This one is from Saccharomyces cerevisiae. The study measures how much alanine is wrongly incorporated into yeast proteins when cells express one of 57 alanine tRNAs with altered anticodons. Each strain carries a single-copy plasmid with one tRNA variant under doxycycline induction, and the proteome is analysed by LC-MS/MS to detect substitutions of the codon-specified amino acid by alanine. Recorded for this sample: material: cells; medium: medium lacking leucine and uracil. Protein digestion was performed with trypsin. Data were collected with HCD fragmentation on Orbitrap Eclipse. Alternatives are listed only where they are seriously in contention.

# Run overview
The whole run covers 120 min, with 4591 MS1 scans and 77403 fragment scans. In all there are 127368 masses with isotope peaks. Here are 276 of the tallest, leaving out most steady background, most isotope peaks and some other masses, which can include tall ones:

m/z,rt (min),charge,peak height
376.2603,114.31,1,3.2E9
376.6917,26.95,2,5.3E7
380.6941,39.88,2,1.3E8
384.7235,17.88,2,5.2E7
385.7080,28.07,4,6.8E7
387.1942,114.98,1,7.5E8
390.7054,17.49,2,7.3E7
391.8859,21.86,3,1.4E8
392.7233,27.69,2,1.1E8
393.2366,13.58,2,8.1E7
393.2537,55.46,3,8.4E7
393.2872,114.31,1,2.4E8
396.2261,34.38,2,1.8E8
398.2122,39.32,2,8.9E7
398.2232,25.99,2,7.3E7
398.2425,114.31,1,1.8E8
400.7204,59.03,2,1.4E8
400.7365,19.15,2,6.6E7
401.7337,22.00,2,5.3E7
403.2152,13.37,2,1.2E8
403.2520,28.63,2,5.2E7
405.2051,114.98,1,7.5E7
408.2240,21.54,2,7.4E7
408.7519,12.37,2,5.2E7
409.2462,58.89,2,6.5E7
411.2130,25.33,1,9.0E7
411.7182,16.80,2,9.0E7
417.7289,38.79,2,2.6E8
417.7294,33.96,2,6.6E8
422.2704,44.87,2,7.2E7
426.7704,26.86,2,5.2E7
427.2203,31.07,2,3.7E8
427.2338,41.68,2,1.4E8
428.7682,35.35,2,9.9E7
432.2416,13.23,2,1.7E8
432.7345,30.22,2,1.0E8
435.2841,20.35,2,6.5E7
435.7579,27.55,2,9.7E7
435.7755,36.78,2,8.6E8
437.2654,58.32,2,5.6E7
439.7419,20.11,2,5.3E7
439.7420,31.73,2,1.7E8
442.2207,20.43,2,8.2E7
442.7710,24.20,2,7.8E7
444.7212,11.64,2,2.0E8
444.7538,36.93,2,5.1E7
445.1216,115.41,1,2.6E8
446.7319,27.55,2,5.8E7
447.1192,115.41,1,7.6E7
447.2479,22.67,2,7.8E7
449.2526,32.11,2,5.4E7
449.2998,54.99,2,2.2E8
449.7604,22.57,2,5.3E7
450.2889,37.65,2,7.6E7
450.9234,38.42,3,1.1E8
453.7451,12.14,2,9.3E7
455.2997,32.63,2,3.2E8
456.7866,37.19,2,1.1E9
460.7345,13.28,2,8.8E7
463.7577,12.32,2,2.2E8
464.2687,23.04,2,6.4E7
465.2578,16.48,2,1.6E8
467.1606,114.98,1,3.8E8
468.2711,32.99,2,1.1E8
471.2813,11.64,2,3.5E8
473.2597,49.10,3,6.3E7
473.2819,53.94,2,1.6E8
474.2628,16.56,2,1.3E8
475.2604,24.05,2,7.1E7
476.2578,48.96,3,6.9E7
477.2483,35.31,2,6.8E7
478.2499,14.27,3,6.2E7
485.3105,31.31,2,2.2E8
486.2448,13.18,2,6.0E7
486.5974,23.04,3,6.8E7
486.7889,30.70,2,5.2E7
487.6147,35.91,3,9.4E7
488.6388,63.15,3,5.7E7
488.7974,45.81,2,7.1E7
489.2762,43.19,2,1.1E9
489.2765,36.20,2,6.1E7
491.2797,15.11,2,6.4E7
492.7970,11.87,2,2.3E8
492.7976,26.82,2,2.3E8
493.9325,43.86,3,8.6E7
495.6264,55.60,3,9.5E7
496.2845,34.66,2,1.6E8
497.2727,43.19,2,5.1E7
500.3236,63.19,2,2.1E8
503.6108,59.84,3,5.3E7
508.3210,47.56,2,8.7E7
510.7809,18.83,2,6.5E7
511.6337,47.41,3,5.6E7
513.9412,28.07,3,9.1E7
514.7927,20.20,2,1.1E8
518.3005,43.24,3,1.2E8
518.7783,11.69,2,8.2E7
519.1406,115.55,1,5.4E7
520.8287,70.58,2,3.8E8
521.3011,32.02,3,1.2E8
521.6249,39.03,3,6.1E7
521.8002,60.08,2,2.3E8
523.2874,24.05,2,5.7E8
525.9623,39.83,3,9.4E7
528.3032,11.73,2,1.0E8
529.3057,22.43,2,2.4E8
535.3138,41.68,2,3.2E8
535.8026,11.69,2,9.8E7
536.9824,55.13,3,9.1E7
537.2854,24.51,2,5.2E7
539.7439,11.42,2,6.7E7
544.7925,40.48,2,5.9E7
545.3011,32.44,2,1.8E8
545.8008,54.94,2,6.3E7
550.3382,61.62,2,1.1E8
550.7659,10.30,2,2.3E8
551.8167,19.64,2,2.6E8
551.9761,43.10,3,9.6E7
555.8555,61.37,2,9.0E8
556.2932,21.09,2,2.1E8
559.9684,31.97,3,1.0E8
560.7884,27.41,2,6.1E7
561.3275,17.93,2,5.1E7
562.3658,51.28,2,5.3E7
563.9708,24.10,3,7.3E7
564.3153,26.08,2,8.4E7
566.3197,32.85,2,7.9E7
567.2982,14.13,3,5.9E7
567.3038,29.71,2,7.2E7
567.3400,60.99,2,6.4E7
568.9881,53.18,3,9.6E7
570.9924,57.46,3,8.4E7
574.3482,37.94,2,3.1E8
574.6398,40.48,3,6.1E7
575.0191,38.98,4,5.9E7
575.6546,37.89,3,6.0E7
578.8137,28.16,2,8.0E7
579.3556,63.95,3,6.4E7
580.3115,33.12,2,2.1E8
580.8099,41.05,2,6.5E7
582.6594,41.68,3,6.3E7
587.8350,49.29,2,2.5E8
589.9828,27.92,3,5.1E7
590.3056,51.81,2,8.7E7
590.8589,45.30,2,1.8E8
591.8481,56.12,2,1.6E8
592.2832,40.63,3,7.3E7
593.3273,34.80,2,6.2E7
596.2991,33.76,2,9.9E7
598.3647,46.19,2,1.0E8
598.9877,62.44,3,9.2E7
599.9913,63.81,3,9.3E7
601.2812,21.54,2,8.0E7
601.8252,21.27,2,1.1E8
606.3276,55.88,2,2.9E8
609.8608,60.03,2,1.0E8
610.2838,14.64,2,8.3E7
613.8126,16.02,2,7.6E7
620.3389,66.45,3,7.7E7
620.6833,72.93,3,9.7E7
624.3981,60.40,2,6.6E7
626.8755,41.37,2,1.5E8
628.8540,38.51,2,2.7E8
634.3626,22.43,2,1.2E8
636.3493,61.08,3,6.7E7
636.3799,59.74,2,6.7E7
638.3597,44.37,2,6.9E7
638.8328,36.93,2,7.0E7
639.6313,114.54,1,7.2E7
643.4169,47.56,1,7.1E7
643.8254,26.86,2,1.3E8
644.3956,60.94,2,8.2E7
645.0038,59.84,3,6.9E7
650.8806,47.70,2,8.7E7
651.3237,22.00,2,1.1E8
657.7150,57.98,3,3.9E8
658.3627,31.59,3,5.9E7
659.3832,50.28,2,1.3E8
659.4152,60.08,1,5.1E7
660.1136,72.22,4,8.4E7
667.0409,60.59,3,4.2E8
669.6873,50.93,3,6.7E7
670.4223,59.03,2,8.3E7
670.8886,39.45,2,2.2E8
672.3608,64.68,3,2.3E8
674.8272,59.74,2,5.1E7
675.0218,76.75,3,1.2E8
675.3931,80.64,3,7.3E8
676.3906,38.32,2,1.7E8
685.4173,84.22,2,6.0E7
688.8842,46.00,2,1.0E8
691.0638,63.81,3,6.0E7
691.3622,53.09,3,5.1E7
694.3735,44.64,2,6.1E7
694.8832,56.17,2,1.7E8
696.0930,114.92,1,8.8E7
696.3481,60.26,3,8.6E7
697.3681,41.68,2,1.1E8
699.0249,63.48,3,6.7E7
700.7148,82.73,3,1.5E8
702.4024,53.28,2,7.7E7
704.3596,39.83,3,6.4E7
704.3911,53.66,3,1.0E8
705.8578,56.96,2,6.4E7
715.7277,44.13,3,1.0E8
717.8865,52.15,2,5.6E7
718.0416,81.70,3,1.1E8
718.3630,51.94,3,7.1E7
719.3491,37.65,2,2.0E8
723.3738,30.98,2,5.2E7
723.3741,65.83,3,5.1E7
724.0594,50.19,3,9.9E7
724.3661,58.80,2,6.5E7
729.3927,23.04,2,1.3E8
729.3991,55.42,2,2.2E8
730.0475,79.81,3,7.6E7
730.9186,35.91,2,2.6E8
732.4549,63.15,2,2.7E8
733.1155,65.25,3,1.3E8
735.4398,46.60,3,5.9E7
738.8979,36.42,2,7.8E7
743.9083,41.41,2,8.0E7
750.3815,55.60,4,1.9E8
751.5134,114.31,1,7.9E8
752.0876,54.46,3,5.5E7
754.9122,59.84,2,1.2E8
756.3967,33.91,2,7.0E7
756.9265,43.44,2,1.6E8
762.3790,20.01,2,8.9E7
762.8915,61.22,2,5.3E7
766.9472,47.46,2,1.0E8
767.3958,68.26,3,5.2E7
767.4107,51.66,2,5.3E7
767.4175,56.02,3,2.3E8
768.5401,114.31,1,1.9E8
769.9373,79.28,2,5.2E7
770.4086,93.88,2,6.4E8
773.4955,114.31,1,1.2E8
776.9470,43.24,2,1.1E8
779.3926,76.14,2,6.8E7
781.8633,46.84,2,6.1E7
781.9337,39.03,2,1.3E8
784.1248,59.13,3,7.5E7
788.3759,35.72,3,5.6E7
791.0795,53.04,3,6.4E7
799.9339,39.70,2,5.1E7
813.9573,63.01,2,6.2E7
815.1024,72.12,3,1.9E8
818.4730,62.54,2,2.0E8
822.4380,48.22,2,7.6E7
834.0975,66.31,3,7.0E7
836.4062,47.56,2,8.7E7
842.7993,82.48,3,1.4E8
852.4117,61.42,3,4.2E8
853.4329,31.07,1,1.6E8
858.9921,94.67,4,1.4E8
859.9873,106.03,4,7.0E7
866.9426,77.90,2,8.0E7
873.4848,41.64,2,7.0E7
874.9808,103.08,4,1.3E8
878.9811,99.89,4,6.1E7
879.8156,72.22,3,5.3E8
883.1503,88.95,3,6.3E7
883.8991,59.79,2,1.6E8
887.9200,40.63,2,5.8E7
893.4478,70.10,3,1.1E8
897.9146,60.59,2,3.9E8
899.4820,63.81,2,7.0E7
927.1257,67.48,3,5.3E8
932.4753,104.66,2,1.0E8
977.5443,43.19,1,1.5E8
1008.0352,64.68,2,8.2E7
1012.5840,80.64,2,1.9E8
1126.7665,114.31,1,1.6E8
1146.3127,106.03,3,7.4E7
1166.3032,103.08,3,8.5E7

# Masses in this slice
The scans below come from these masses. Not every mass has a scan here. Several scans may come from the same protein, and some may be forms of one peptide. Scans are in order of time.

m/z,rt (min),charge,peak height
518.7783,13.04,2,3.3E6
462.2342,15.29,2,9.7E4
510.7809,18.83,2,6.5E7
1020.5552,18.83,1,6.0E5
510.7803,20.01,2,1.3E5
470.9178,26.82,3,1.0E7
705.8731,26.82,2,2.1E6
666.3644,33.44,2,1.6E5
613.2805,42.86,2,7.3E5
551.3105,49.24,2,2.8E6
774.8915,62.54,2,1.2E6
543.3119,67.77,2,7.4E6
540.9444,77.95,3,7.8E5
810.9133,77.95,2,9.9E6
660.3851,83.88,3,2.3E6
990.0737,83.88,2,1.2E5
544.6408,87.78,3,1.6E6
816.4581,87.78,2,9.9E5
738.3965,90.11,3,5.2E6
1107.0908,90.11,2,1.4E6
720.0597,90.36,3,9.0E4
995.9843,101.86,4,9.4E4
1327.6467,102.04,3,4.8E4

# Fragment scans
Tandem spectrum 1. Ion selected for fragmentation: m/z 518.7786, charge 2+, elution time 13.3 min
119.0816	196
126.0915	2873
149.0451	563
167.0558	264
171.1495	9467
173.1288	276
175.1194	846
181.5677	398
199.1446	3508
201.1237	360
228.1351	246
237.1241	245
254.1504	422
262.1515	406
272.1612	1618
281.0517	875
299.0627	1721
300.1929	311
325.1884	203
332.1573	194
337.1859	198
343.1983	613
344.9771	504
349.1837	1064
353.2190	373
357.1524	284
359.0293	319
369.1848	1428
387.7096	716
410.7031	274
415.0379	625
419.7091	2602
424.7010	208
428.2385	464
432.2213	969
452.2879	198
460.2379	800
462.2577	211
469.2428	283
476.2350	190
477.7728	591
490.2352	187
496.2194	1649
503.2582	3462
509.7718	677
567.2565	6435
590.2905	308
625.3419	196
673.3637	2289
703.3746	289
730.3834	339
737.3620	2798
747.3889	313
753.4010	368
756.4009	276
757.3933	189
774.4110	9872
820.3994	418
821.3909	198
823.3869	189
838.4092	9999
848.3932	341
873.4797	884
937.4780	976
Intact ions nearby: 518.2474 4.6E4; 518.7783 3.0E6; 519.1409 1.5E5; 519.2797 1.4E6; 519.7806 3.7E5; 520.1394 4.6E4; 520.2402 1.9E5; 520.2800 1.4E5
Ranking:
1. VVTK[+42.0106]AM[+15.9949]SSR, 99%
Ion assignments: 175.1194 is y1; 262.1515 is y2; 349.1837 is y3; 496.2194 is y4; 567.2565 is y5; 737.3620 is y6; 369.1848 is y6²⁺; 838.4092 is y7; 419.7091 is y7²⁺; 937.4780 is y8; 469.2428 is y8²⁺; 199.1446 is b2; 300.1929 is b3; 332.1573 is y3-NH3; 432.2213 is y4-CH4SO; 503.2582 is y5-CH4SO; 673.3637 is y6-CH4SO; 337.1859 is y6-CH4SO²⁺; 774.4110 is y7-CH4SO; 820.3994 is y7-H2O; 821.3909 is y7-NH3; 387.7096 is y7-CH4SO²⁺; 410.7031 is y7-H2O²⁺; 873.4797 is y8-CH4SO; 460.2379 is y8-H2O²⁺; 452.2879 is b4-H2O; 757.3933 is b7-H2O; 171.1495 is a2; 509.7718 is parent-H2O²⁺; 173.1288 is int. VT-CO; 201.1237 is int. VT; 254.1504 is int. TK[+42.0106]-H2O; 272.1612 is int. TK[+42.0106]; 325.1884 is int. TK[+42.0106]A-H2O; 343.1983 is int. TK[+42.0106]A; 490.2352 is int. TK[+42.0106]AM[+15.9949]; 126.0915 is immonium K(ac)-NH3

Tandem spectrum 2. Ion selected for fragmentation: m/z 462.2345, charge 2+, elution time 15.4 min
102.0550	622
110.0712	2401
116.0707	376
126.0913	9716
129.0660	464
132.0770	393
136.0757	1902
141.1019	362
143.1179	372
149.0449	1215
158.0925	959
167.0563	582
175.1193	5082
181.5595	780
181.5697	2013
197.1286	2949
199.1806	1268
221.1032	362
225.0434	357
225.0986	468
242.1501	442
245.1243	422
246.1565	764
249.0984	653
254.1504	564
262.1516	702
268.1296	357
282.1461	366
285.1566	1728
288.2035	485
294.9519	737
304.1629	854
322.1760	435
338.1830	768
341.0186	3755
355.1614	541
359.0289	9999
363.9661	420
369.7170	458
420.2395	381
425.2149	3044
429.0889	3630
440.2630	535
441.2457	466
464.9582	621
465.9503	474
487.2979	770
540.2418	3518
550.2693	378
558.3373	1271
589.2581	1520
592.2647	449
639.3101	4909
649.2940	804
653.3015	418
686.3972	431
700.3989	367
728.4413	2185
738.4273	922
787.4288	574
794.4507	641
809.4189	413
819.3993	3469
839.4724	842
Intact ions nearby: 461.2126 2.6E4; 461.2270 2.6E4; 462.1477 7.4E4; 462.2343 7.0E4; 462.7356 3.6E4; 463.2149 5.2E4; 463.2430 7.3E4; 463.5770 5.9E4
Ranking:
1. NK[+42.0106]VDYSR, 99%
Ion assignments: 175.1193 is y1; 262.1516 is y2; 425.2149 is y3; 540.2418 is y4; 639.3101 is y5; 809.4189 is y6; 285.1566 is b2; 158.0925 is y1-NH3; 245.1243 is y2-NH3; 268.1296 is b2-NH3; 126.0913 is immonium K(ac)-NH3; 136.0757 is immonium Y; 143.1179 is immonium K(ac)

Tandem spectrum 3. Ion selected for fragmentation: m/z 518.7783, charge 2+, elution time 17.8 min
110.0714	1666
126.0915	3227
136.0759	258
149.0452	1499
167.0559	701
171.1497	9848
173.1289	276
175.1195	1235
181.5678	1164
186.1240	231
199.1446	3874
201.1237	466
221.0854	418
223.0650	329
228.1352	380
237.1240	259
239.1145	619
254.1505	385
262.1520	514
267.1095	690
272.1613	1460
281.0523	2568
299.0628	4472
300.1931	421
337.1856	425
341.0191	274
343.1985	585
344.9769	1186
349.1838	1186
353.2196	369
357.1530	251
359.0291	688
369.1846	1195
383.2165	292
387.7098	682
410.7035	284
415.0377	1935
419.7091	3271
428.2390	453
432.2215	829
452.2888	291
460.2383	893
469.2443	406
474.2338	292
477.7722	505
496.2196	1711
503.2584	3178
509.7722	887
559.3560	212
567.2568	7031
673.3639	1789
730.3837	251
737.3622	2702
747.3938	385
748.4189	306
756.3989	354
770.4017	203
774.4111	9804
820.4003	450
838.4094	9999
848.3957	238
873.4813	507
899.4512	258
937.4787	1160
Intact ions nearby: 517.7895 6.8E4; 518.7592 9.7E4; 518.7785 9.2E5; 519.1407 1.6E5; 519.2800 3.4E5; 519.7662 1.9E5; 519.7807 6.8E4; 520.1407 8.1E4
Same precursor as scan 1, but 5 min later. The peaks in common include scan 1's y4, y5, y6, y6²⁺, y7, y7²⁺, y8 and y8²⁺.
Ranking:
1. VVTK[+42.0106]AM[+15.9949]SSR, 99%
Ion assignments: 175.1195 is y1; 262.1520 is y2; 349.1838 is y3; 496.2196 is y4; 567.2568 is y5; 737.3622 is y6; 369.1846 is y6²⁺; 838.4094 is y7; 419.7091 is y7²⁺; 937.4787 is y8; 469.2443 is y8²⁺; 199.1446 is b2; 300.1931 is b3; 432.2215 is y4-CH4SO; 503.2584 is y5-CH4SO; 673.3639 is y6-CH4SO; 337.1856 is y6-CH4SO²⁺; 774.4111 is y7-CH4SO; 820.4003 is y7-H2O; 387.7098 is y7-CH4SO²⁺; 410.7035 is y7-H2O²⁺; 873.4813 is y8-CH4SO; 460.2383 is y8-H2O²⁺; 452.2888 is b4-H2O; 171.1497 is a2; 509.7722 is parent-H2O²⁺; 173.1289 is int. VT-CO; 201.1237 is int. VT; 254.1505 is int. TK[+42.0106]-H2O; 272.1613 is int. TK[+42.0106]; 343.1985 is int. TK[+42.0106]A; 126.0915 is immonium K(ac)-NH3

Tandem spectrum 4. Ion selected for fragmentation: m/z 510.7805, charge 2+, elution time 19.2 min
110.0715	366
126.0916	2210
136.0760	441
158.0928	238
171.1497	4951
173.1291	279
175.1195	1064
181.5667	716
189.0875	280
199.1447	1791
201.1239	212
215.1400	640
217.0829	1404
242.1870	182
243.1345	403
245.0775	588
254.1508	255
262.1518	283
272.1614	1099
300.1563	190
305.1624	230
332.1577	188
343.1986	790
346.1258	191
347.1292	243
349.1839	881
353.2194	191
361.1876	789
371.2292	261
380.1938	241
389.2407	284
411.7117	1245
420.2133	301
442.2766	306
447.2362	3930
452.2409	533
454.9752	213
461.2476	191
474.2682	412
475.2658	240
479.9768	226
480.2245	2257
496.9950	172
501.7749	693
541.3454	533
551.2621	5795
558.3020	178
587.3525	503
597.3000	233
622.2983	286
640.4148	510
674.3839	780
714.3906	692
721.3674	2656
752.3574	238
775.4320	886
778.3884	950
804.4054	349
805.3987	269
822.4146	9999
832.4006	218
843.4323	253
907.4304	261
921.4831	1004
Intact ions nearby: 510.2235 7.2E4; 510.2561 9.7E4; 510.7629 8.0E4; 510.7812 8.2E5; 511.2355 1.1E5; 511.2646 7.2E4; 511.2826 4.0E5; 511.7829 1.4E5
Against scan 3, the neutral mass is about 16.00 Da lighter. Recurring here: that scan's b2, y1, y2 and y3. Shifted by that mass, divided by the ion's charge: that scan's y4 to 480.2245, y5 to 551.2621, y6 to 721.3674, y6²⁺ to 361.1876, y7 to 822.4146.
Ranking:
1. VVTK[+42.0106]AMSSR, 99%
Ion assignments: 175.1195 is y1; 262.1518 is y2; 349.1839 is y3; 480.2245 is y4; 551.2621 is y5; 721.3674 is y6; 361.1876 is y6²⁺; 822.4146 is y7; 411.7117 is y7²⁺; 921.4831 is y8; 461.2476 is y8²⁺; 199.1447 is b2; 158.0928 is y1-NH3; 332.1577 is y3-NH3; 804.4054 is y7-H2O; 452.2409 is y8-H2O²⁺; 171.1497 is a2; 501.7749 is parent-H2O²⁺; 173.1291 is int. VT-CO; 201.1239 is int. VT; 254.1508 is int. TK[+42.0106]-H2O; 272.1614 is int. TK[+42.0106]; 343.1986 is int. TK[+42.0106]A; 353.2194 is int. VTK[+42.0106]-H2O; 371.2292 is int. VTK[+42.0106]; 126.0916 is immonium K(ac)-NH3

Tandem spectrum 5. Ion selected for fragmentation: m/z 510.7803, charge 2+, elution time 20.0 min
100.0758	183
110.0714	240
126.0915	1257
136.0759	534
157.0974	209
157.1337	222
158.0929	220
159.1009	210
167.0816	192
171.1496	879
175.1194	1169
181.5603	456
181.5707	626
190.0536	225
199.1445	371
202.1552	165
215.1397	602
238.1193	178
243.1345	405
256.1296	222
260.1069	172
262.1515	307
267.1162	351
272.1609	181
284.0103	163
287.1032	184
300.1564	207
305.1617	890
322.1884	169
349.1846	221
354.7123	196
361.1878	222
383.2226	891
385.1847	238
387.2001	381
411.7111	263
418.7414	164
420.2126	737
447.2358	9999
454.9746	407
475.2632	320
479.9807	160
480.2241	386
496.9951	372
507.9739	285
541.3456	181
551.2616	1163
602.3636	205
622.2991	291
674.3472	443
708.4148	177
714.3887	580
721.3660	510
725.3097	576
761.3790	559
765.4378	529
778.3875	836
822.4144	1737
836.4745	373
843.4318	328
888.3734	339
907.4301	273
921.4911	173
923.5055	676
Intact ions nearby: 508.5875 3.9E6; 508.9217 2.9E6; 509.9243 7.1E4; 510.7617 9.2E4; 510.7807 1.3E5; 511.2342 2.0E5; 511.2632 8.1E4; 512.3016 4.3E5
The same precursor as scan 4. Shared peaks include scan 4's y3, y4, y5, y6, y6²⁺, y7, y7²⁺ and y8.
Ranking:
1. VVTK[+42.0106]AMSSR, 99%
Ion assignments: 175.1194 is y1; 262.1515 is y2; 349.1846 is y3; 480.2241 is y4; 551.2616 is y5; 721.3660 is y6; 361.1878 is y6²⁺; 822.4144 is y7; 411.7111 is y7²⁺; 921.4911 is y8; 199.1445 is b2; 158.0929 is y1-NH3; 171.1496 is a2; 126.0915 is immonium K(ac)-NH3
Likely also present: IEGVM[+15.9949]TAQR (2+), giving 243.1345 is b2; 300.1564 is b3; 475.2632 is y4; 622.2991 is y5; 778.3875 is y7; 907.4301 is y8

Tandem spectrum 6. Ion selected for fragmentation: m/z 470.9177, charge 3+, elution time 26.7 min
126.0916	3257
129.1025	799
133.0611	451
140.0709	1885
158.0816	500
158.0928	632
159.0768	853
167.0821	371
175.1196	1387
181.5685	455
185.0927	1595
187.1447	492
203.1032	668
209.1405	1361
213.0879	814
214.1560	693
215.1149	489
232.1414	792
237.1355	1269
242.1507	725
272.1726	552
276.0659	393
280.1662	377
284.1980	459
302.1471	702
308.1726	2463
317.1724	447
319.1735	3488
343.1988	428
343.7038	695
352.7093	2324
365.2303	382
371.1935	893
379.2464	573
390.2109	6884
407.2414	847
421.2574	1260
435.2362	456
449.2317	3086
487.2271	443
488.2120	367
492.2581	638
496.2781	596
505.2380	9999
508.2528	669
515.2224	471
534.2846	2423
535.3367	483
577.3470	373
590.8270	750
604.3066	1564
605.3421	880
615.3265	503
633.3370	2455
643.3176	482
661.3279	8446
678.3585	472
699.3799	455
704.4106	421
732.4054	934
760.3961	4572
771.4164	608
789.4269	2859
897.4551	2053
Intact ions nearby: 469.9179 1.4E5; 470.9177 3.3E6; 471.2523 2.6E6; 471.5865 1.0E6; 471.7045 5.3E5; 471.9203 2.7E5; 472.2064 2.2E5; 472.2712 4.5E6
Ranking:
1. ETLK[+42.0106]HVGVDASGR, 99%
Ion assignments: 175.1196 is y1; 232.1414 is y2; 319.1735 is y3; 390.2109 is y4; 505.2380 is y5; 604.3066 is y6; 661.3279 is y7; 760.3961 is y8; 897.4551 is y9; 449.2317 is y9²⁺; 534.2846 is y10²⁺; 590.8270 is y11²⁺; 158.0928 is y1-NH3; 215.1149 is y2-NH3; 302.1471 is y3-NH3; 487.2271 is y5-H2O; 488.2120 is y5-NH3; 643.3176 is y7-H2O; 213.0879 is b2-H2O; 496.2781 is b4-H2O; 633.3370 is b5-H2O; 317.1724 is b5-H2O²⁺; 732.4054 is b6-H2O; 789.4269 is b7-H2O; 203.1032 is a2; 159.0768 is int. AS; 209.1405 is int. HV-CO; 237.1355 is int. HV; 284.1980 is int. LK[+42.0106]; 308.1726 is int. K[+42.0106]H; 371.1935 is int. VGVD; 407.2414 is int. K[+42.0106]HV; 421.2574 is int. LK[+42.0106]H; 126.0916 is immonium K(ac)-NH3

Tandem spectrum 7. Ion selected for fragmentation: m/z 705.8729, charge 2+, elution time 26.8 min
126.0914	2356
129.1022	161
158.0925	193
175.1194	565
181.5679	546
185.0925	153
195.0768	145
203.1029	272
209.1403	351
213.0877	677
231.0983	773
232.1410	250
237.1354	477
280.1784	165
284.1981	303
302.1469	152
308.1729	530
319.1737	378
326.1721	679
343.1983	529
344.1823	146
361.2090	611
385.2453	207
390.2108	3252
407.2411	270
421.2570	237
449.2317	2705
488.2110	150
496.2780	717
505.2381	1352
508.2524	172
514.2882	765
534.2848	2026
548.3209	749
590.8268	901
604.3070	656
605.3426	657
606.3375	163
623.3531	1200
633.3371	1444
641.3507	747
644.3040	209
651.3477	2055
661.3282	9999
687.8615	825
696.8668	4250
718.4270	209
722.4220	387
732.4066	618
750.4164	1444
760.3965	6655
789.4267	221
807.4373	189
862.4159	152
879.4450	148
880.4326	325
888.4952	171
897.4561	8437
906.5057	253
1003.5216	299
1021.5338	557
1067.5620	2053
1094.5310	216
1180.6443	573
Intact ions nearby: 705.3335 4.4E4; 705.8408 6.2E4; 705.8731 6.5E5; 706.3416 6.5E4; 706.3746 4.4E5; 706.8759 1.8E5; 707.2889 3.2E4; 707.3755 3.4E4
Same neutral mass as scan 6, in a different charge state and at about the same time. Shared peaks include that scan's y5, y6, y7, y8, y9, y9²⁺, y10²⁺ and y11²⁺.
Ranking:
1. ETLK[+42.0106]HVGVDASGR, 99%
Ion assignments: 175.1194 is y1; 232.1410 is y2; 319.1737 is y3; 390.2108 is y4; 505.2381 is y5; 604.3070 is y6; 661.3282 is y7; 760.3965 is y8; 897.4561 is y9; 449.2317 is y9²⁺; 1067.5620 is y10; 534.2848 is y10²⁺; 1180.6443 is y11; 590.8268 is y11²⁺; 641.3507 is y12²⁺; 231.0983 is b2; 344.1823 is b3; 514.2882 is b4; 651.3477 is b5; 750.4164 is b6; 807.4373 is b7; 906.5057 is b8; 1021.5338 is b9; 158.0925 is y1-NH3; 302.1469 is y3-NH3; 488.2110 is y5-NH3; 644.3040 is y7-NH3; 879.4450 is y9-H2O; 880.4326 is y9-NH3; 213.0877 is b2-H2O; 326.1721 is b3-H2O; 496.2780 is b4-H2O; 633.3371 is b5-H2O; 732.4066 is b6-H2O; 789.4267 is b7-H2O; 888.4952 is b8-H2O; 1003.5216 is b9-H2O; 203.1029 is a2; 623.3531 is a5; 722.4220 is a6; 696.8668 is parent-H2O²⁺; 209.1403 is int. HV-CO; 237.1354 is int. HV; 280.1784 is int. K[+42.0106]H-CO; 284.1981 is int. LK[+42.0106]; 308.1729 is int. K[+42.0106]H; 385.2453 is int. TLK[+42.0106]; 407.2411 is int. K[+42.0106]HV; 421.2570 is int. LK[+42.0106]H; 126.0914 is immonium K(ac)-NH3

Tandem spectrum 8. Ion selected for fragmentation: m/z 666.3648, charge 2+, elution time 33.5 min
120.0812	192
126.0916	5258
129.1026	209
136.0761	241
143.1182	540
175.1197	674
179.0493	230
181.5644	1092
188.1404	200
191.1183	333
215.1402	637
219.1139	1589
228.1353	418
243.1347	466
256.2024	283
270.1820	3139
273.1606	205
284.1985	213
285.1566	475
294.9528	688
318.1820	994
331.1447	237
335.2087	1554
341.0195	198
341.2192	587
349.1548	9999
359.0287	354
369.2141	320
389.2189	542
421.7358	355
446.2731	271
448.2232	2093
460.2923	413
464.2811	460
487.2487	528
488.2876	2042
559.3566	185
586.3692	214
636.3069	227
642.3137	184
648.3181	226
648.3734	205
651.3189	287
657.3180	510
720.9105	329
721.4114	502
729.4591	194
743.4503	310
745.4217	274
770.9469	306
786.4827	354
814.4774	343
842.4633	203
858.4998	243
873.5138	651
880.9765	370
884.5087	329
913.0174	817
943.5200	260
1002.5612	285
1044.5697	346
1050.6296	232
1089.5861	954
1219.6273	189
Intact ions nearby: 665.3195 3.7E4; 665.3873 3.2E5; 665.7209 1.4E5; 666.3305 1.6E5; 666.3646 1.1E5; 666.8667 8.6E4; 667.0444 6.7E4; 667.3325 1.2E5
Ranking:
1. IESESGGLIK[+42.0106]TR, 90%
Ion assignments: 175.1197 is y1; 446.2731 is y3; 559.3566 is y4; 729.4591 is y6; 786.4827 is y7; 873.5138 is y8; 1002.5612 is y9; 1089.5861 is y10; 243.1347 is b2; 215.1402 is a2; 126.0916 is immonium K(ac)-NH3; 143.1182 is immonium K(ac)

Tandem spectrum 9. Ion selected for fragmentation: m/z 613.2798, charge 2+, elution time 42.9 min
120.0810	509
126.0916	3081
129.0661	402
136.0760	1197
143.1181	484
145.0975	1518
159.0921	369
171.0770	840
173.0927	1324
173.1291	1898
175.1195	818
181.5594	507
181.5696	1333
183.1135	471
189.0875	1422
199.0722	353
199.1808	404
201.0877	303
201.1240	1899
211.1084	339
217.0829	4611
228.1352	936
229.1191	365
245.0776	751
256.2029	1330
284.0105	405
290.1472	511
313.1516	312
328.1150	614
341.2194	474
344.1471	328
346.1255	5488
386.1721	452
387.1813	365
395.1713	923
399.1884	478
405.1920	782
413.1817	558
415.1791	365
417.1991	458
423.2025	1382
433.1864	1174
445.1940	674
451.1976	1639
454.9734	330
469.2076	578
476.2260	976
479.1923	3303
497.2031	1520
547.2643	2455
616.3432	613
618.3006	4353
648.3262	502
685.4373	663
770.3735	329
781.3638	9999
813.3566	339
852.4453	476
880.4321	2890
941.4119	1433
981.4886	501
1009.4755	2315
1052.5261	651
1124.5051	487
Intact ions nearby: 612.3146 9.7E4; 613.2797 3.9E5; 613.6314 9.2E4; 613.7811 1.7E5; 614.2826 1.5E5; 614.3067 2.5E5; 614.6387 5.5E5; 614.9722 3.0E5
Ranking:
1. TDEVYAAWRD, 99%
Ion assignments: 290.1472 is y2; 476.2260 is y3; 547.2643 is y4; 618.3006 is y5; 781.3638 is y6; 880.4321 is y7; 1009.4755 is y8; 1124.5051 is y9; 217.0829 is b2; 346.1255 is b3; 445.1940 is b4; 199.0722 is b2-H2O; 328.1150 is b3-H2O; 189.0875 is a2; 417.1991 is a4; 201.1240 is int. EV-CO; 211.1084 is int. EV-H2O; 229.1191 is int. EV; 245.0776 is int. DE; 344.1471 is int. DEV; 136.0760 is immonium Y; 159.0921 is immonium W

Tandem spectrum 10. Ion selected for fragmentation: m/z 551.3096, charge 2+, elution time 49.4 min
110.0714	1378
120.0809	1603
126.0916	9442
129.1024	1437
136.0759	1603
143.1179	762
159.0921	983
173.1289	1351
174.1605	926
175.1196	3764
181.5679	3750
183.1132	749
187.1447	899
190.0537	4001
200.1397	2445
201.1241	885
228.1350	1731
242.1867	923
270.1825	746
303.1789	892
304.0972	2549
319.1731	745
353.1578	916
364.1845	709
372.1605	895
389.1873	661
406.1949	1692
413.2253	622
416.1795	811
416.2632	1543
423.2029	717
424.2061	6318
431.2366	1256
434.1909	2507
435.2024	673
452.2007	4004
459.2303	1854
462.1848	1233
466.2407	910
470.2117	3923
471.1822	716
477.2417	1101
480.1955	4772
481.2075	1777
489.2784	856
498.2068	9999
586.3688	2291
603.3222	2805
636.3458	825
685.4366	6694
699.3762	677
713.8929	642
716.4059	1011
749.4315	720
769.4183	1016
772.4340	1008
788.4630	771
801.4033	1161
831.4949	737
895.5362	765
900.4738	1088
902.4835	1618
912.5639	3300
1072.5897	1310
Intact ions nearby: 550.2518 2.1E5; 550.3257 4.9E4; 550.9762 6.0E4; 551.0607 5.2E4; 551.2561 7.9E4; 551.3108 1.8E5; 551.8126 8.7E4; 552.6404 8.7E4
Ranking:
1. [+42.0106]-M[+15.9949]NIVK[+42.0106]LQR, 99%
Ion assignments: 175.1196 is y1; 303.1789 is y2; 416.2632 is y3; 586.3688 is y4; 685.4366 is y5; 912.5639 is y7; 190.0537 is b1; 304.0972 is b2; 895.5362 is y7-NH3; 389.1873 is a3; 126.0916 is immonium K(ac)-NH3; 143.1179 is immonium K(ac)

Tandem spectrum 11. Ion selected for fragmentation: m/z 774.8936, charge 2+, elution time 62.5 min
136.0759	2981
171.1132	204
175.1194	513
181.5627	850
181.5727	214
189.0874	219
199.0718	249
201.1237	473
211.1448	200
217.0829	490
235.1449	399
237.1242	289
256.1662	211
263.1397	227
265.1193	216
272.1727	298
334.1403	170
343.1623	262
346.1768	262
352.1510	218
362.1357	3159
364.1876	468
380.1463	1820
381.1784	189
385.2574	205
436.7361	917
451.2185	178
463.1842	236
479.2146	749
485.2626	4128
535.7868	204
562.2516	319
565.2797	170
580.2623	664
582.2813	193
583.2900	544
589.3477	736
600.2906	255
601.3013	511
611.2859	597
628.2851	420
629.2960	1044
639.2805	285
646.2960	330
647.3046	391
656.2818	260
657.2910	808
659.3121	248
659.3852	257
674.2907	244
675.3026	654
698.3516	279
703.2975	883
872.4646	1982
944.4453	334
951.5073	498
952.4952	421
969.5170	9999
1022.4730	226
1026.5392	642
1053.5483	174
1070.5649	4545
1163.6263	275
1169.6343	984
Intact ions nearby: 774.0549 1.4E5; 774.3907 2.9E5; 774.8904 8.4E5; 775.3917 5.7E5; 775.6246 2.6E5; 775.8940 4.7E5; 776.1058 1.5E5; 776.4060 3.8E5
Ranking:
1. DTYVTPPGEGFLPR, 99%
Ion assignments: 175.1194 is y1; 272.1727 is y2; 385.2574 is y3; 589.3477 is y5; 872.4646 is y8; 436.7361 is y8²⁺; 969.5170 is y9; 485.2626 is y9²⁺; 1070.5649 is y10; 535.7868 is y10²⁺; 1169.6343 is y11; 217.0829 is b2; 380.1463 is b3; 479.2146 is b4; 580.2623 is b5; 951.5073 is y9-H2O; 952.4952 is y9-NH3; 1053.5483 is y10-NH3; 199.0718 is b2-H2O; 362.1357 is b3-H2O; 562.2516 is b5-H2O; 189.0874 is a2; 352.1510 is a3; 451.2185 is a4; 201.1237 is int. VT; 211.1448 is int. LP; 235.1449 is int. YV-CO; 237.1242 is int. TY-CO; 263.1397 is int. YV; 265.1193 is int. TY; 334.1403 is int. EGF; 346.1768 is int. TYV-H2O; 364.1876 is int. TYV; 381.1784 is int. PPGE; 601.3013 is int. PGEGFL; 136.0759 is immonium Y

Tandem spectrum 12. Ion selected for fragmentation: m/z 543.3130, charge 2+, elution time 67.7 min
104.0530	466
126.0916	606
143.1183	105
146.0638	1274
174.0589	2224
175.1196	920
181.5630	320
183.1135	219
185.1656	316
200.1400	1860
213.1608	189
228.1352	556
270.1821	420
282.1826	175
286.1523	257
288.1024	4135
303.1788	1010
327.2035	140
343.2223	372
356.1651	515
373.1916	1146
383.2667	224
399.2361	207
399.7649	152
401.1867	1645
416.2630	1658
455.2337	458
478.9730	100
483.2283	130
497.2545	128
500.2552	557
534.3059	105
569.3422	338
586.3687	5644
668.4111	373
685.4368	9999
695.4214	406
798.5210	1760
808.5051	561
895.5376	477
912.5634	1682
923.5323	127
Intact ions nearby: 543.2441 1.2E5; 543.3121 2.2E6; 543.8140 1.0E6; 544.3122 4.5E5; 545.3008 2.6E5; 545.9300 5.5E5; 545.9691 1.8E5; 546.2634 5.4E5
Against scan 10, this peptide measures about 15.99 Da lighter. Shared peaks include that scan's y1, y2, y3, y4, y5 and y7. Moved by the same mass: that scan's b1 to 174.0589, b2 to 288.1024.
Ranking:
1. [+42.0106]-MNIVK[+42.0106]LQR, 99%
Ion assignments: 175.1196 is y1; 303.1788 is y2; 416.2630 is y3; 586.3687 is y4; 685.4368 is y5; 343.2223 is y5²⁺; 798.5210 is y6; 399.7649 is y6²⁺; 912.5634 is y7; 174.0589 is b1; 288.1024 is b2; 401.1867 is b3; 500.2552 is b4; 286.1523 is y2-NH3; 399.2361 is y3-NH3; 569.3422 is y4-NH3; 668.4111 is y5-NH3; 895.5376 is y7-NH3; 483.2283 is b4-NH3; 146.0638 is a1; 373.1916 is a3; 534.3059 is parent-H2O²⁺; 185.1656 is int. IV-CO; 200.1400 is int. NI-CO; 213.1608 is int. IV; 228.1352 is int. NI; 270.1821 is int. VK[+42.0106]; 327.2035 is int. NIV; 383.2667 is int. IVK[+42.0106]; 104.0530 is immonium M; 126.0916 is immonium K(ac)-NH3; 143.1183 is immonium K(ac)

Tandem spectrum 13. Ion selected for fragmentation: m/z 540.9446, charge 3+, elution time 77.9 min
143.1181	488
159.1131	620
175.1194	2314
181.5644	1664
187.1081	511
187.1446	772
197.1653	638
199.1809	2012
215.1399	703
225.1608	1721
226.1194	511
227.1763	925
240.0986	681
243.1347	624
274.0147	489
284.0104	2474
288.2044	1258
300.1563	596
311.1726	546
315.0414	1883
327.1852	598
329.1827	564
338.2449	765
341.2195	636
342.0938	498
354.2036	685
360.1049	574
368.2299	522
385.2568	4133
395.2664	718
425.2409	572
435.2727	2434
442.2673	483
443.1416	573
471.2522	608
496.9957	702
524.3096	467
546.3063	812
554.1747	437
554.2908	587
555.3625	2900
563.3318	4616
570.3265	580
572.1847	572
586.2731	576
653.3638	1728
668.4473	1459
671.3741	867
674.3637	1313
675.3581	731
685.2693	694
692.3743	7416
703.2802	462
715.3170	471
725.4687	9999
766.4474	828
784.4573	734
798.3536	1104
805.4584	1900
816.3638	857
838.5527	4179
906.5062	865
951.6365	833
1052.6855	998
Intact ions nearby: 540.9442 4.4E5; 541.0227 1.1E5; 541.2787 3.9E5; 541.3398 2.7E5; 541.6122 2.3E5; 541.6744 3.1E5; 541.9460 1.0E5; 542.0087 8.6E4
Ranking:
1. LLEDDETLEQFLR, 99%
Ion assignments: 175.1194 is y1; 288.2044 is y2; 435.2727 is y3; 563.3318 is y4; 692.3743 is y5; 805.4584 is y6; 906.5062 is y7; 227.1763 is b2; 586.2731 is b5; 715.3170 is b6; 816.3638 is b7; 546.3063 is y4-NH3; 674.3637 is y5-H2O; 798.3536 is b7-H2O; 199.1809 is a2; 342.0938 is int. EDD-H2O; 360.1049 is int. EDD

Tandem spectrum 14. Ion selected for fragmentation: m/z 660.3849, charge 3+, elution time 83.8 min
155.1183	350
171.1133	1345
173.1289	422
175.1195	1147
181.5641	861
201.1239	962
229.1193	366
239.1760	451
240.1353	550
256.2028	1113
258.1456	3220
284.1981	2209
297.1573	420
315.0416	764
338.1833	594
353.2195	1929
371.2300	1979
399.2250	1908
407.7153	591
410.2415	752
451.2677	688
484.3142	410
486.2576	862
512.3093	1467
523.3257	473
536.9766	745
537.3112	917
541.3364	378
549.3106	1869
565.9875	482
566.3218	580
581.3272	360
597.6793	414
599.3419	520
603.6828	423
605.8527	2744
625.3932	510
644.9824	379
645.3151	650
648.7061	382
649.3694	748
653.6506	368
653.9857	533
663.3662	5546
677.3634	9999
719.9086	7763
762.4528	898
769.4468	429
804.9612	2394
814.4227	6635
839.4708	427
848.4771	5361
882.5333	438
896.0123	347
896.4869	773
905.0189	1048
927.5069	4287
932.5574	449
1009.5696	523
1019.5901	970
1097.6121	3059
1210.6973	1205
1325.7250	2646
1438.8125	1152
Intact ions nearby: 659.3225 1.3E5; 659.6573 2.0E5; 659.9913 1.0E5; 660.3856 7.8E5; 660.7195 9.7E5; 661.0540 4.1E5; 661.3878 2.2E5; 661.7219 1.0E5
Ranking:
1. GLLSK[+42.0106]IDIK[+42.0106]LHPELYR, 90%
Ion assignments: 175.1195 is y1; 338.1833 is y2; 451.2677 is y3; 677.3634 is y5; 814.4227 is y6; 407.7153 is y6²⁺; 927.5069 is y7; 1097.6121 is y8; 549.3106 is y8²⁺; 1210.6973 is y9; 605.8527 is y9²⁺; 1325.7250 is y10; 663.3662 is y10²⁺; 1438.8125 is y11; 719.9086 is y11²⁺; 804.9612 is y12²⁺; 848.4771 is y13²⁺; 565.9875 is y13³⁺; 905.0189 is y14²⁺; 603.6828 is y14³⁺; 171.1133 is b2; 284.1981 is b3; 371.2300 is b4; 541.3364 is b5; 769.4468 is b7; 882.5333 is b8; 839.4708 is y13-H2O²⁺; 896.0123 is y14-H2O²⁺; 353.2195 is b4-H2O; 523.3257 is b5-H2O; 256.2028 is a3; 173.1289 is int. LS-CO; 201.1239 is int. LS; 229.1193 is int. ID; 240.1353 is int. SK[+42.0106]-H2O; 258.1456 is int. SK[+42.0106]; 399.2250 is int. K[+42.0106]ID; 484.3142 is int. LLSK[+42.0106]; 486.2576 is int. SK[+42.0106]ID; 512.3093 is int. K[+42.0106]IDI; 566.3218 is y13³⁺ 13C

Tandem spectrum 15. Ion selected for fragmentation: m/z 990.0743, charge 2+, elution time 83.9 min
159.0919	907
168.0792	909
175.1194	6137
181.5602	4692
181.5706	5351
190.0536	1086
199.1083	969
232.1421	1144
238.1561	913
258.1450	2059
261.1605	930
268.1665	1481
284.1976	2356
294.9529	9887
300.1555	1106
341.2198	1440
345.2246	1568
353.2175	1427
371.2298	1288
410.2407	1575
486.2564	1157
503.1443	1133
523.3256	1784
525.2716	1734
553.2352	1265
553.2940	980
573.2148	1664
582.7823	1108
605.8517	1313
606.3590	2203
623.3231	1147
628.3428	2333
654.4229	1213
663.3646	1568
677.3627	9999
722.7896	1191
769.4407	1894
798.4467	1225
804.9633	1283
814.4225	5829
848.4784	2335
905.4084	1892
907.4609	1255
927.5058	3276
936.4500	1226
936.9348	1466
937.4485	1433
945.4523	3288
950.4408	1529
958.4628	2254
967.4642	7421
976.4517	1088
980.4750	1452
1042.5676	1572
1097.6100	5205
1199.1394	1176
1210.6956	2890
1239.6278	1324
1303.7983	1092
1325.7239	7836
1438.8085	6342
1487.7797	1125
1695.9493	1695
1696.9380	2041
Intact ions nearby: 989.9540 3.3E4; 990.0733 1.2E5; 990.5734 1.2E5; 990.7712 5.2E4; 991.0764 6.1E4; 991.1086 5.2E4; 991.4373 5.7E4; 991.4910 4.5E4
Same neutral mass as scan 14, at another charge and at about the same time. Shared peaks include scan 14's y8, y9, y9²⁺, y10, y10²⁺, y11, y12²⁺ and y13²⁺.
Ranking:
1. GLLSK[+42.0106]IDIK[+42.0106]LHPELYR, 90%
Ion assignments: 175.1194 is y1; 677.3627 is y5; 814.4225 is y6; 927.5058 is y7; 1097.6100 is y8; 1210.6956 is y9; 605.8517 is y9²⁺; 1325.7239 is y10; 663.3646 is y10²⁺; 1438.8085 is y11; 804.9633 is y12²⁺; 1695.9493 is y13; 848.4784 is y13²⁺; 284.1976 is b3; 371.2298 is b4; 654.4229 is b6; 769.4407 is b7; 353.2175 is b4-H2O; 523.3256 is b5-H2O; 258.1450 is int. SK[+42.0106]; 486.2564 is int. SK[+42.0106]ID

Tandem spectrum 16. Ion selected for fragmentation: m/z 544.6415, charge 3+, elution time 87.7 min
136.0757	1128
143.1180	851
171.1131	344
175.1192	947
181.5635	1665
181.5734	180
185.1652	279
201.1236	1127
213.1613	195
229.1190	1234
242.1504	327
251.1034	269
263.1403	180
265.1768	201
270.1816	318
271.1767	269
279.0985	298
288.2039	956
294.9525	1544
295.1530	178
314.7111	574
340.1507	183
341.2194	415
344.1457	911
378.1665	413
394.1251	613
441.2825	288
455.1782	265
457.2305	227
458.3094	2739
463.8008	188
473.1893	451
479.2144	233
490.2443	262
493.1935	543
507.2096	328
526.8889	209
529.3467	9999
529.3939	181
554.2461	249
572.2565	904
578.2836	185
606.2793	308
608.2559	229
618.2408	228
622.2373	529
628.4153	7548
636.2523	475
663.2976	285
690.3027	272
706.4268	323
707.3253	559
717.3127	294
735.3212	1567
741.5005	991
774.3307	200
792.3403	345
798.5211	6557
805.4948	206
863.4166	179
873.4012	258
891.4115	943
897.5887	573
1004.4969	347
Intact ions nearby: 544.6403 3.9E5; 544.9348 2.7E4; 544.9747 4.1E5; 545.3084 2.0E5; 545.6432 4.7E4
Ranking:
1. VELDDYVGLVAK[+42.0106]LR, 99%
Ion assignments: 175.1192 is y1; 288.2039 is y2; 458.3094 is y3; 529.3467 is y4; 265.1768 is y4²⁺; 628.4153 is y5; 314.7111 is y5²⁺; 741.5005 is y6; 798.5211 is y7; 897.5887 is y8; 229.1190 is b2; 457.2305 is b4; 572.2565 is b5; 735.3212 is b6; 891.4115 is b8; 1004.4969 is b9; 271.1767 is y2-NH3; 441.2825 is y3-NH3; 554.2461 is b5-H2O; 717.3127 is b6-H2O; 873.4012 is b8-H2O; 201.1236 is a2; 707.3253 is a6; 863.4166 is a8; 171.1131 is int. GL; 185.1652 is int. LV-CO; 213.1613 is int. LV; 242.1504 is int. AK[+42.0106]; 251.1034 is int. DY-CO; 263.1403 is int. YV; 270.1816 is int. VGL; 279.0985 is int. DY; 341.2194 is int. VAK[+42.0106]; 344.1457 is int. LDD; 378.1665 is int. DYV; 394.1251 is int. DDY; 473.1893 is int. ELDD; 493.1935 is int. DDYV; 507.2096 is int. LDDY; 136.0757 is immonium Y; 143.1180 is immonium K(ac)

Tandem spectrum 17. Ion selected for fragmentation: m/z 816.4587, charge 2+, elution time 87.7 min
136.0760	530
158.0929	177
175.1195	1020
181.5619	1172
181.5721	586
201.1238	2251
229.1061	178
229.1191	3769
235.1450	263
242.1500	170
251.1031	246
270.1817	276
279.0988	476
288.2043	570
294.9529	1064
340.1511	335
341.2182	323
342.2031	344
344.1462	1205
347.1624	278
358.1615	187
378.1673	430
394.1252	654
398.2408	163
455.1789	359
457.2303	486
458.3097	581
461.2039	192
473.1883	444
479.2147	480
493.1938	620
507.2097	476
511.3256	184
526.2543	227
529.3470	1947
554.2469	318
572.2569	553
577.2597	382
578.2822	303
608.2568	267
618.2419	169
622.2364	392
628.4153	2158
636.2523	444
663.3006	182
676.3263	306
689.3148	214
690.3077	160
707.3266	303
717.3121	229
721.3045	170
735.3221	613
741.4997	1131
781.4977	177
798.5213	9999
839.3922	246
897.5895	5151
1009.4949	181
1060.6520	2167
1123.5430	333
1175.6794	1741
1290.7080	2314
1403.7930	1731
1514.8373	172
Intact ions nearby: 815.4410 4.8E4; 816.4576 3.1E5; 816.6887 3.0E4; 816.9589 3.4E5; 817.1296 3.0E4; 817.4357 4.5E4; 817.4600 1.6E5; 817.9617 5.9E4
The same neutral mass as scan 16, in a different charge state and at about the same time. Shared peaks include that scan's y1, y2, y3, y4, y5, y6, y7 and y8.
Ranking:
1. VELDDYVGLVAK[+42.0106]LR, 99%
Ion assignments: 175.1195 is y1; 288.2043 is y2; 458.3097 is y3; 529.3470 is y4; 628.4153 is y5; 741.4997 is y6; 798.5213 is y7; 897.5895 is y8; 1060.6520 is y9; 1175.6794 is y10; 1290.7080 is y11; 1403.7930 is y12; 229.1191 is b2; 342.2031 is b3; 457.2303 is b4; 572.2569 is b5; 735.3221 is b6; 158.0929 is y1-NH3; 781.4977 is y7-NH3; 1514.8373 is y13-H2O; 554.2469 is b5-H2O; 717.3121 is b6-H2O; 201.1238 is a2; 707.3266 is a6; 242.1500 is int. AK[+42.0106]; 251.1031 is int. DY-CO; 270.1817 is int. VGL; 279.0988 is int. DY; 340.1511 is int. ELD-H2O; 341.2182 is int. VAK[+42.0106]; 344.1462 is int. LDD; 358.1615 is int. ELD; 378.1673 is int. DYV; 394.1252 is int. DDY; 473.1883 is int. ELDD; 493.1938 is int. DDYV; 507.2097 is int. LDDY; 136.0760 is immonium Y

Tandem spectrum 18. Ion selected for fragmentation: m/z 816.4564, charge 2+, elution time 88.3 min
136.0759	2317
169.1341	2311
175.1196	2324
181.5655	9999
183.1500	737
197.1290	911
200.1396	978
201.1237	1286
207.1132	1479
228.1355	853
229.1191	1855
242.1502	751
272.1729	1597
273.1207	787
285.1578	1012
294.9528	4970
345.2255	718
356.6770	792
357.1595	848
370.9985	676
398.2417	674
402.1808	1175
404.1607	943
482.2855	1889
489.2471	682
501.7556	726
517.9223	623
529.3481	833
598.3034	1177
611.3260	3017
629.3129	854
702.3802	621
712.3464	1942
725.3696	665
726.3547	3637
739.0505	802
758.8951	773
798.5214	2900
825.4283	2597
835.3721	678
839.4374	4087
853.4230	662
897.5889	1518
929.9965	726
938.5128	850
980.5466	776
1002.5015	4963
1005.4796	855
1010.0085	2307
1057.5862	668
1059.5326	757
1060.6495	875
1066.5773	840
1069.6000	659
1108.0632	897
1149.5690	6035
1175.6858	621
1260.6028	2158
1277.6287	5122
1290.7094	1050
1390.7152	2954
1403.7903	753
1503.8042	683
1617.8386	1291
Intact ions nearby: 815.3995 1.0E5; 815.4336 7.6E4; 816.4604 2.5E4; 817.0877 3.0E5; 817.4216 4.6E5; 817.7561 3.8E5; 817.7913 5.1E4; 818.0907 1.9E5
The same neutral mass as scan 16, at another charge. The peaks in common include that scan's b2, y1, y4, y7 and y8.
Ranking:
1. VELDDYVGLVAK[+42.0106]LR, 99%
Ion assignments: 175.1196 is y1; 529.3481 is y4; 798.5214 is y7; 897.5889 is y8; 1060.6495 is y9; 1175.6858 is y10; 1290.7094 is y11; 1403.7903 is y12; 229.1191 is b2; 201.1237 is a2; 136.0759 is immonium Y

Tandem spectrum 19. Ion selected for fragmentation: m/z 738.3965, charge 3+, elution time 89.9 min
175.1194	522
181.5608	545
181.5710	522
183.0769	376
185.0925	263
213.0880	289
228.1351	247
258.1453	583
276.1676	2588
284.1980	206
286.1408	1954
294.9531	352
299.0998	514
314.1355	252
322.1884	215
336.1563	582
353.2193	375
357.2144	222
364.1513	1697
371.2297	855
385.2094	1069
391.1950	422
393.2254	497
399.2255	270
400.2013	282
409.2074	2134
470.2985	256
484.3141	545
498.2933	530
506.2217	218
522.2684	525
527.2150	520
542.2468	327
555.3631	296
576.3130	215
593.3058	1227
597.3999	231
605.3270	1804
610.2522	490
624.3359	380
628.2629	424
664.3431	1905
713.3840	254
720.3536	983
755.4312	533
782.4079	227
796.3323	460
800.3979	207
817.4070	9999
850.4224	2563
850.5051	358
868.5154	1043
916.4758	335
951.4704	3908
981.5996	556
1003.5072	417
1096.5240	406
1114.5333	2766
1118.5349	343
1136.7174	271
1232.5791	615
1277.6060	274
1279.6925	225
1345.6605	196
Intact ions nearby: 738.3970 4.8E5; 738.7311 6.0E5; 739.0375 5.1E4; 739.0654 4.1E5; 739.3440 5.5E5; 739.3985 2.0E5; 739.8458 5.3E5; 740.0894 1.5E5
Ranking:
1. DGLVLSK[+42.0106]LINDSVPDTIDTR, 99%
Ion assignments: 175.1194 is y1; 276.1676 is y2; 391.1950 is y3; 605.3270 is y5; 720.3536 is y6; 817.4070 is y7; 409.2074 is y7²⁺; 916.4758 is y8; 1003.5072 is y9; 1118.5349 is y10; 1232.5791 is y11; 1345.6605 is y12; 286.1408 is b3; 385.2094 is b4; 498.2933 is b5; 755.4312 is b7; 868.5154 is b8; 981.5996 is b9; 400.2013 is y7-H2O²⁺; 850.5051 is b8-H2O; 1279.6925 is b12-H2O; 258.1453 is a3; 357.2144 is a4; 470.2985 is a5; 185.0925 is int. PD-CO; 213.0880 is int. PD; 228.1351 is int. IN; 284.1980 is int. K[+42.0106]L; 314.1355 is int. PDT; 353.2193 is int. LSK[+42.0106]-H2O; 371.2297 is int. LSK[+42.0106]; 484.3141 is int. LSK[+42.0106]L; 542.2468 is int. PDTID

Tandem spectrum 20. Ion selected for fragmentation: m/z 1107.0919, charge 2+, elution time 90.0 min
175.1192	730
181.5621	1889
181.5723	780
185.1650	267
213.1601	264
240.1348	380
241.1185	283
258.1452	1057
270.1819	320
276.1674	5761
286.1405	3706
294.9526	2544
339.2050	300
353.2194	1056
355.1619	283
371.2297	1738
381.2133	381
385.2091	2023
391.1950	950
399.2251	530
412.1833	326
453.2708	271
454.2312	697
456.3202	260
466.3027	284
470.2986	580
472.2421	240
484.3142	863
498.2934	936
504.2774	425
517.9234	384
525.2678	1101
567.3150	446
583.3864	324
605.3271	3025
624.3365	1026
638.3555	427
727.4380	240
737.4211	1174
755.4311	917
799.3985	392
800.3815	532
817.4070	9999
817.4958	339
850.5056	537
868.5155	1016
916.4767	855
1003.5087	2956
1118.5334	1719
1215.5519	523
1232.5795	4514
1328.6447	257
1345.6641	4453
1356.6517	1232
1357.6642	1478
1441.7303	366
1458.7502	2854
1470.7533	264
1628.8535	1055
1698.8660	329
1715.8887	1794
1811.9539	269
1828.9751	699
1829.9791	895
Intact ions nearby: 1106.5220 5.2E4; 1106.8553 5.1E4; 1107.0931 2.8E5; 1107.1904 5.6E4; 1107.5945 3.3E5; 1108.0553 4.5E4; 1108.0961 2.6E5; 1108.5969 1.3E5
The same neutral mass as scan 19, in a different charge state and at about the same time. The peaks in common include that scan's y3, y5, y7, y8, y9, y10, y11 and y12.
Ranking:
1. DGLVLSK[+42.0106]LINDSVPDTIDTR, 99%
Ion assignments: 175.1192 is y1; 276.1674 is y2; 391.1950 is y3; 504.2774 is y4; 605.3271 is y5; 817.4070 is y7; 916.4767 is y8; 1003.5087 is y9; 1118.5334 is y10; 1232.5795 is y11; 1345.6641 is y12; 1458.7502 is y13; 1628.8535 is y14; 1715.8887 is y15; 1828.9751 is y16; 286.1405 is b3; 385.2091 is b4; 498.2934 is b5; 755.4311 is b7; 868.5155 is b8; 799.3985 is y7-H2O; 800.3815 is y7-NH3; 1215.5519 is y11-NH3; 1328.6447 is y12-NH3; 1441.7303 is y13-NH3; 1698.8660 is y15-NH3; 1811.9539 is y16-NH3; 567.3150 is b6-H2O; 737.4211 is b7-H2O; 850.5056 is b8-H2O; 258.1452 is a3; 470.2986 is a5; 727.4380 is a7; 185.1650 is int. LV-CO; 213.1601 is int. LV; 270.1819 is int. GLV; 353.2194 is int. LSK[+42.0106]-H2O; 371.2297 is int. LSK[+42.0106]; 484.3142 is int. LSK[+42.0106]L; 1829.9791 is y16 13C

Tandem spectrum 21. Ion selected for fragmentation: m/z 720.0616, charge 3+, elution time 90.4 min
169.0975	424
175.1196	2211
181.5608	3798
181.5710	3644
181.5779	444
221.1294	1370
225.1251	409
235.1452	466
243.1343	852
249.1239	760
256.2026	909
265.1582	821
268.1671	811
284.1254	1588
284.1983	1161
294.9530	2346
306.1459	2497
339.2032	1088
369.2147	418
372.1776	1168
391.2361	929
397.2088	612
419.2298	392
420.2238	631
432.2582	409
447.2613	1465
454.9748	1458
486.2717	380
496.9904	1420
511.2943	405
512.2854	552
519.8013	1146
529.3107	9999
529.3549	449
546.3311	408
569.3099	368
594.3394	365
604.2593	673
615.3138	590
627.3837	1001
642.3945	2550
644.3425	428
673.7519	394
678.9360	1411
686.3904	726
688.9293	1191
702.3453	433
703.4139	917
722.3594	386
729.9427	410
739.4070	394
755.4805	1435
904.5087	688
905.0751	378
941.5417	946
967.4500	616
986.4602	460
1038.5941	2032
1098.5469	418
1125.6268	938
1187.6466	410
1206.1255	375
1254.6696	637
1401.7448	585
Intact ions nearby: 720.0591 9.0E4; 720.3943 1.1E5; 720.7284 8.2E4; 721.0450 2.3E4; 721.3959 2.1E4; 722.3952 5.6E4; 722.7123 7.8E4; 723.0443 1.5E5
Ranking:
1. TFGLPAVAFESPGELLPSK[+42.0106]R, 99%
Ion assignments: 175.1196 is y1; 432.2582 is y3; 529.3107 is y4; 265.1582 is y4²⁺; 642.3945 is y5; 755.4805 is y6; 941.5417 is y8; 1038.5941 is y9; 519.8013 is y9²⁺; 1125.6268 is y10; 1254.6696 is y11; 1401.7448 is y12; 249.1239 is b2; 306.1459 is b3; 419.2298 is b4; 686.3904 is b7; 511.2943 is y4-H2O; 512.2854 is y4-NH3; 569.3099 is b6-H2O; 739.4070 is b8-H2O; 221.1294 is a2; 391.2361 is a4; 169.0975 is int. PA; 225.1251 is int. EL-H2O; 243.1343 is int. EL; 268.1671 is int. GLP; 284.1254 is int. PGE; 339.2032 is int. GLPA; 397.2088 is int. PGEL; 486.2717 is int. PAVAF; 615.3138 is int. PAVAFE

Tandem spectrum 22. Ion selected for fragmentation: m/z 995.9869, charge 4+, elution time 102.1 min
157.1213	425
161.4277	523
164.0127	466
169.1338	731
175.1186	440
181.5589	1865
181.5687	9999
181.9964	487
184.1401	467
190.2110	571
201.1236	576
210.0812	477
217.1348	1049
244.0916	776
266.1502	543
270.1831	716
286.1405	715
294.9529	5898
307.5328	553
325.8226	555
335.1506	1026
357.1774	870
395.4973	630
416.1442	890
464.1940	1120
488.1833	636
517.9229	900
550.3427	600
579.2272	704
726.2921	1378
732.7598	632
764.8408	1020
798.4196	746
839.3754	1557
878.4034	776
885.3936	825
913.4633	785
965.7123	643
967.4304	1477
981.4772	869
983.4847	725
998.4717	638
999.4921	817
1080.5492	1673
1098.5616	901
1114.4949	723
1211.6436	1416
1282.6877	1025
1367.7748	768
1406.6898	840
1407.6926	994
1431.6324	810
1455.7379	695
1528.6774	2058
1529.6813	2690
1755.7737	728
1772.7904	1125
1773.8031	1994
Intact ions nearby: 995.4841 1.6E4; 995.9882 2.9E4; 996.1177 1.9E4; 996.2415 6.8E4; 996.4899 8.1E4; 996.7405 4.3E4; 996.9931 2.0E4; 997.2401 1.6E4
Ranking:
1. EFTK[+42.0106]HINSVLAGDQDIGDLLPFPTDTFQLFDEC[+57.0215]R, 90%
Ion assignments: 175.1186 is y1; 335.1506 is y2; 464.1940 is y3; 579.2272 is y4; 726.2921 is y5; 839.3754 is y6; 967.4304 is y7; 1114.4949 is y8; 1431.6324 is y11; 1528.6774 is y12; 764.8408 is y12²⁺; 1772.7904 is y14; 798.4196 is b6; 999.4921 is b8; 1098.5616 is b9; 1211.6436 is b10; 1282.6877 is b11; 1755.7737 is y14-NH3; 878.4034 is y14-NH3²⁺; 981.4772 is b8-H2O; 1080.5492 is b9-H2O; 244.0916 is int. AGD; 286.1405 is int. DIG; 357.1774 is int. QDI; 416.1442 is int. GDQD; 1529.6813 is y12 13C; 1773.8031 is y14 13C

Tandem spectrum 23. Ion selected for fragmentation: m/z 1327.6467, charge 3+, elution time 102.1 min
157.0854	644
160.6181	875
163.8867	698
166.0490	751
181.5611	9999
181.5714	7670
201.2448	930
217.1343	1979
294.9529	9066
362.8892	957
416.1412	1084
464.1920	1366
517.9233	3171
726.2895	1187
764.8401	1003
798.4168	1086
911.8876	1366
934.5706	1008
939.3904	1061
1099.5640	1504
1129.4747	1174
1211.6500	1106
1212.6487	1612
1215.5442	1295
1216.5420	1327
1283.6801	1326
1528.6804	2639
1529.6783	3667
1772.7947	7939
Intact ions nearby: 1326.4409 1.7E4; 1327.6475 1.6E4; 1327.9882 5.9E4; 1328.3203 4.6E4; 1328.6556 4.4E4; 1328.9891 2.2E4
Ranking:
1. EFTK[+42.0106]HINSVLAGDQDIGDLLPFPTDTFQLFDEC[+57.0215]R, 50%
2. [+42.0106]-EFTKHINSVLAGDQDIGDLLPFPTDTFQLFDEC[+57.0215]R, 10%
The site of the modification is ambiguous.
Ion assignments, assuming the first: 464.1920 is y3; 726.2895 is y5; 1215.5442 is y9; 1528.6804 is y12; 764.8401 is y12²⁺; 1772.7947 is y14; 798.4168 is b6; 1211.6500 is b10; 416.1412 is int. GDQD; 1212.6487 is b10 13C; 1216.5420 is y9 13C; 1529.6783 is y12 13C

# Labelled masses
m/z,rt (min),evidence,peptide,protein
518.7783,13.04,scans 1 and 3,VVTK[+42.0106]AM[+15.9949]SSR,SSB2 (or a close relative)
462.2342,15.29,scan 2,NK[+42.0106]VDYSR,SWC5
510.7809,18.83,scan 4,VVTK[+42.0106]AMSSR,SSB2 (or a close relative)
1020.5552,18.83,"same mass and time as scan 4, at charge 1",VVTK[+42.0106]AMSSR,SSB2 (or a close relative)
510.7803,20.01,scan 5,VVTK[+42.0106]AMSSR,SSB2 (or a close relative)
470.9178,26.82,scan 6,ETLK[+42.0106]HVGVDASGR,SAC6
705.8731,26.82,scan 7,ETLK[+42.0106]HVGVDASGR,SAC6
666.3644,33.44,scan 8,IESESGGLIK[+42.0106]TR,SWC5
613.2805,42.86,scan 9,TDEVYAAWRD,KAE1
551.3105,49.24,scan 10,[+42.0106]-M[+15.9949]NIVK[+42.0106]LQR,SAC6
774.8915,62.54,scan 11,DTYVTPPGEGFLPR,KAE1
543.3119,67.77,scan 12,[+42.0106]-MNIVK[+42.0106]LQR,SAC6
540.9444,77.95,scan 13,LLEDDETLEQFLR,SAC6
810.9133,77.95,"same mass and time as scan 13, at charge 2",LLEDDETLEQFLR,SAC6
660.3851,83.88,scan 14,GLLSK[+42.0106]IDIK[+42.0106]LHPELYR,SAC6
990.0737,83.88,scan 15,GLLSK[+42.0106]IDIK[+42.0106]LHPELYR,SAC6
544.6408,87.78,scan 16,VELDDYVGLVAK[+42.0106]LR,SAC6
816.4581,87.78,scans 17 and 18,VELDDYVGLVAK[+42.0106]LR,SAC6
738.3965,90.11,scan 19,DGLVLSK[+42.0106]LINDSVPDTIDTR,SAC6
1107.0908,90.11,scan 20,DGLVLSK[+42.0106]LINDSVPDTIDTR,SAC6
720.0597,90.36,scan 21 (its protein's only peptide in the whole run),TFGLPAVAFESPGELLPSK[+42.0106]R,ATG15 (rests on one peptide)
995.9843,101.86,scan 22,EFTK[+42.0106]HINSVLAGDQDIGDLLPFPTDTFQLFDEC[+57.0215]R,SAC6
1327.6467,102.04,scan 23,EFTK[+42.0106]HINSVLAGDQDIGDLLPFPTDTFQLFDEC[+57.0215]R (only a guess),"SAC6, if the peptide is right"

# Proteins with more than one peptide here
- Scans 2 and 8: 2 peptides of SWR1-complex protein 5 (SWC5, P38326). These scans cover residues 63-81 of its 303 residues.
- Scans 6, 7, 10, 12, 13, 14, 15, 16, 17, 18, 19, 20 and 22: 7 peptides of Fimbrin (SAC6, P32599). These scans cover residues 1-8, 58-84, 144-197 and 258-286 of its 642 residues. Scan 23 may belong here too.
- Scans 9 and 11: 2 peptides of tRNA N6-adenosine threonylcarbamoyltransferase (KAE1, P36132). These scans cover residues 60-73 and 377-386 of its 386 residues.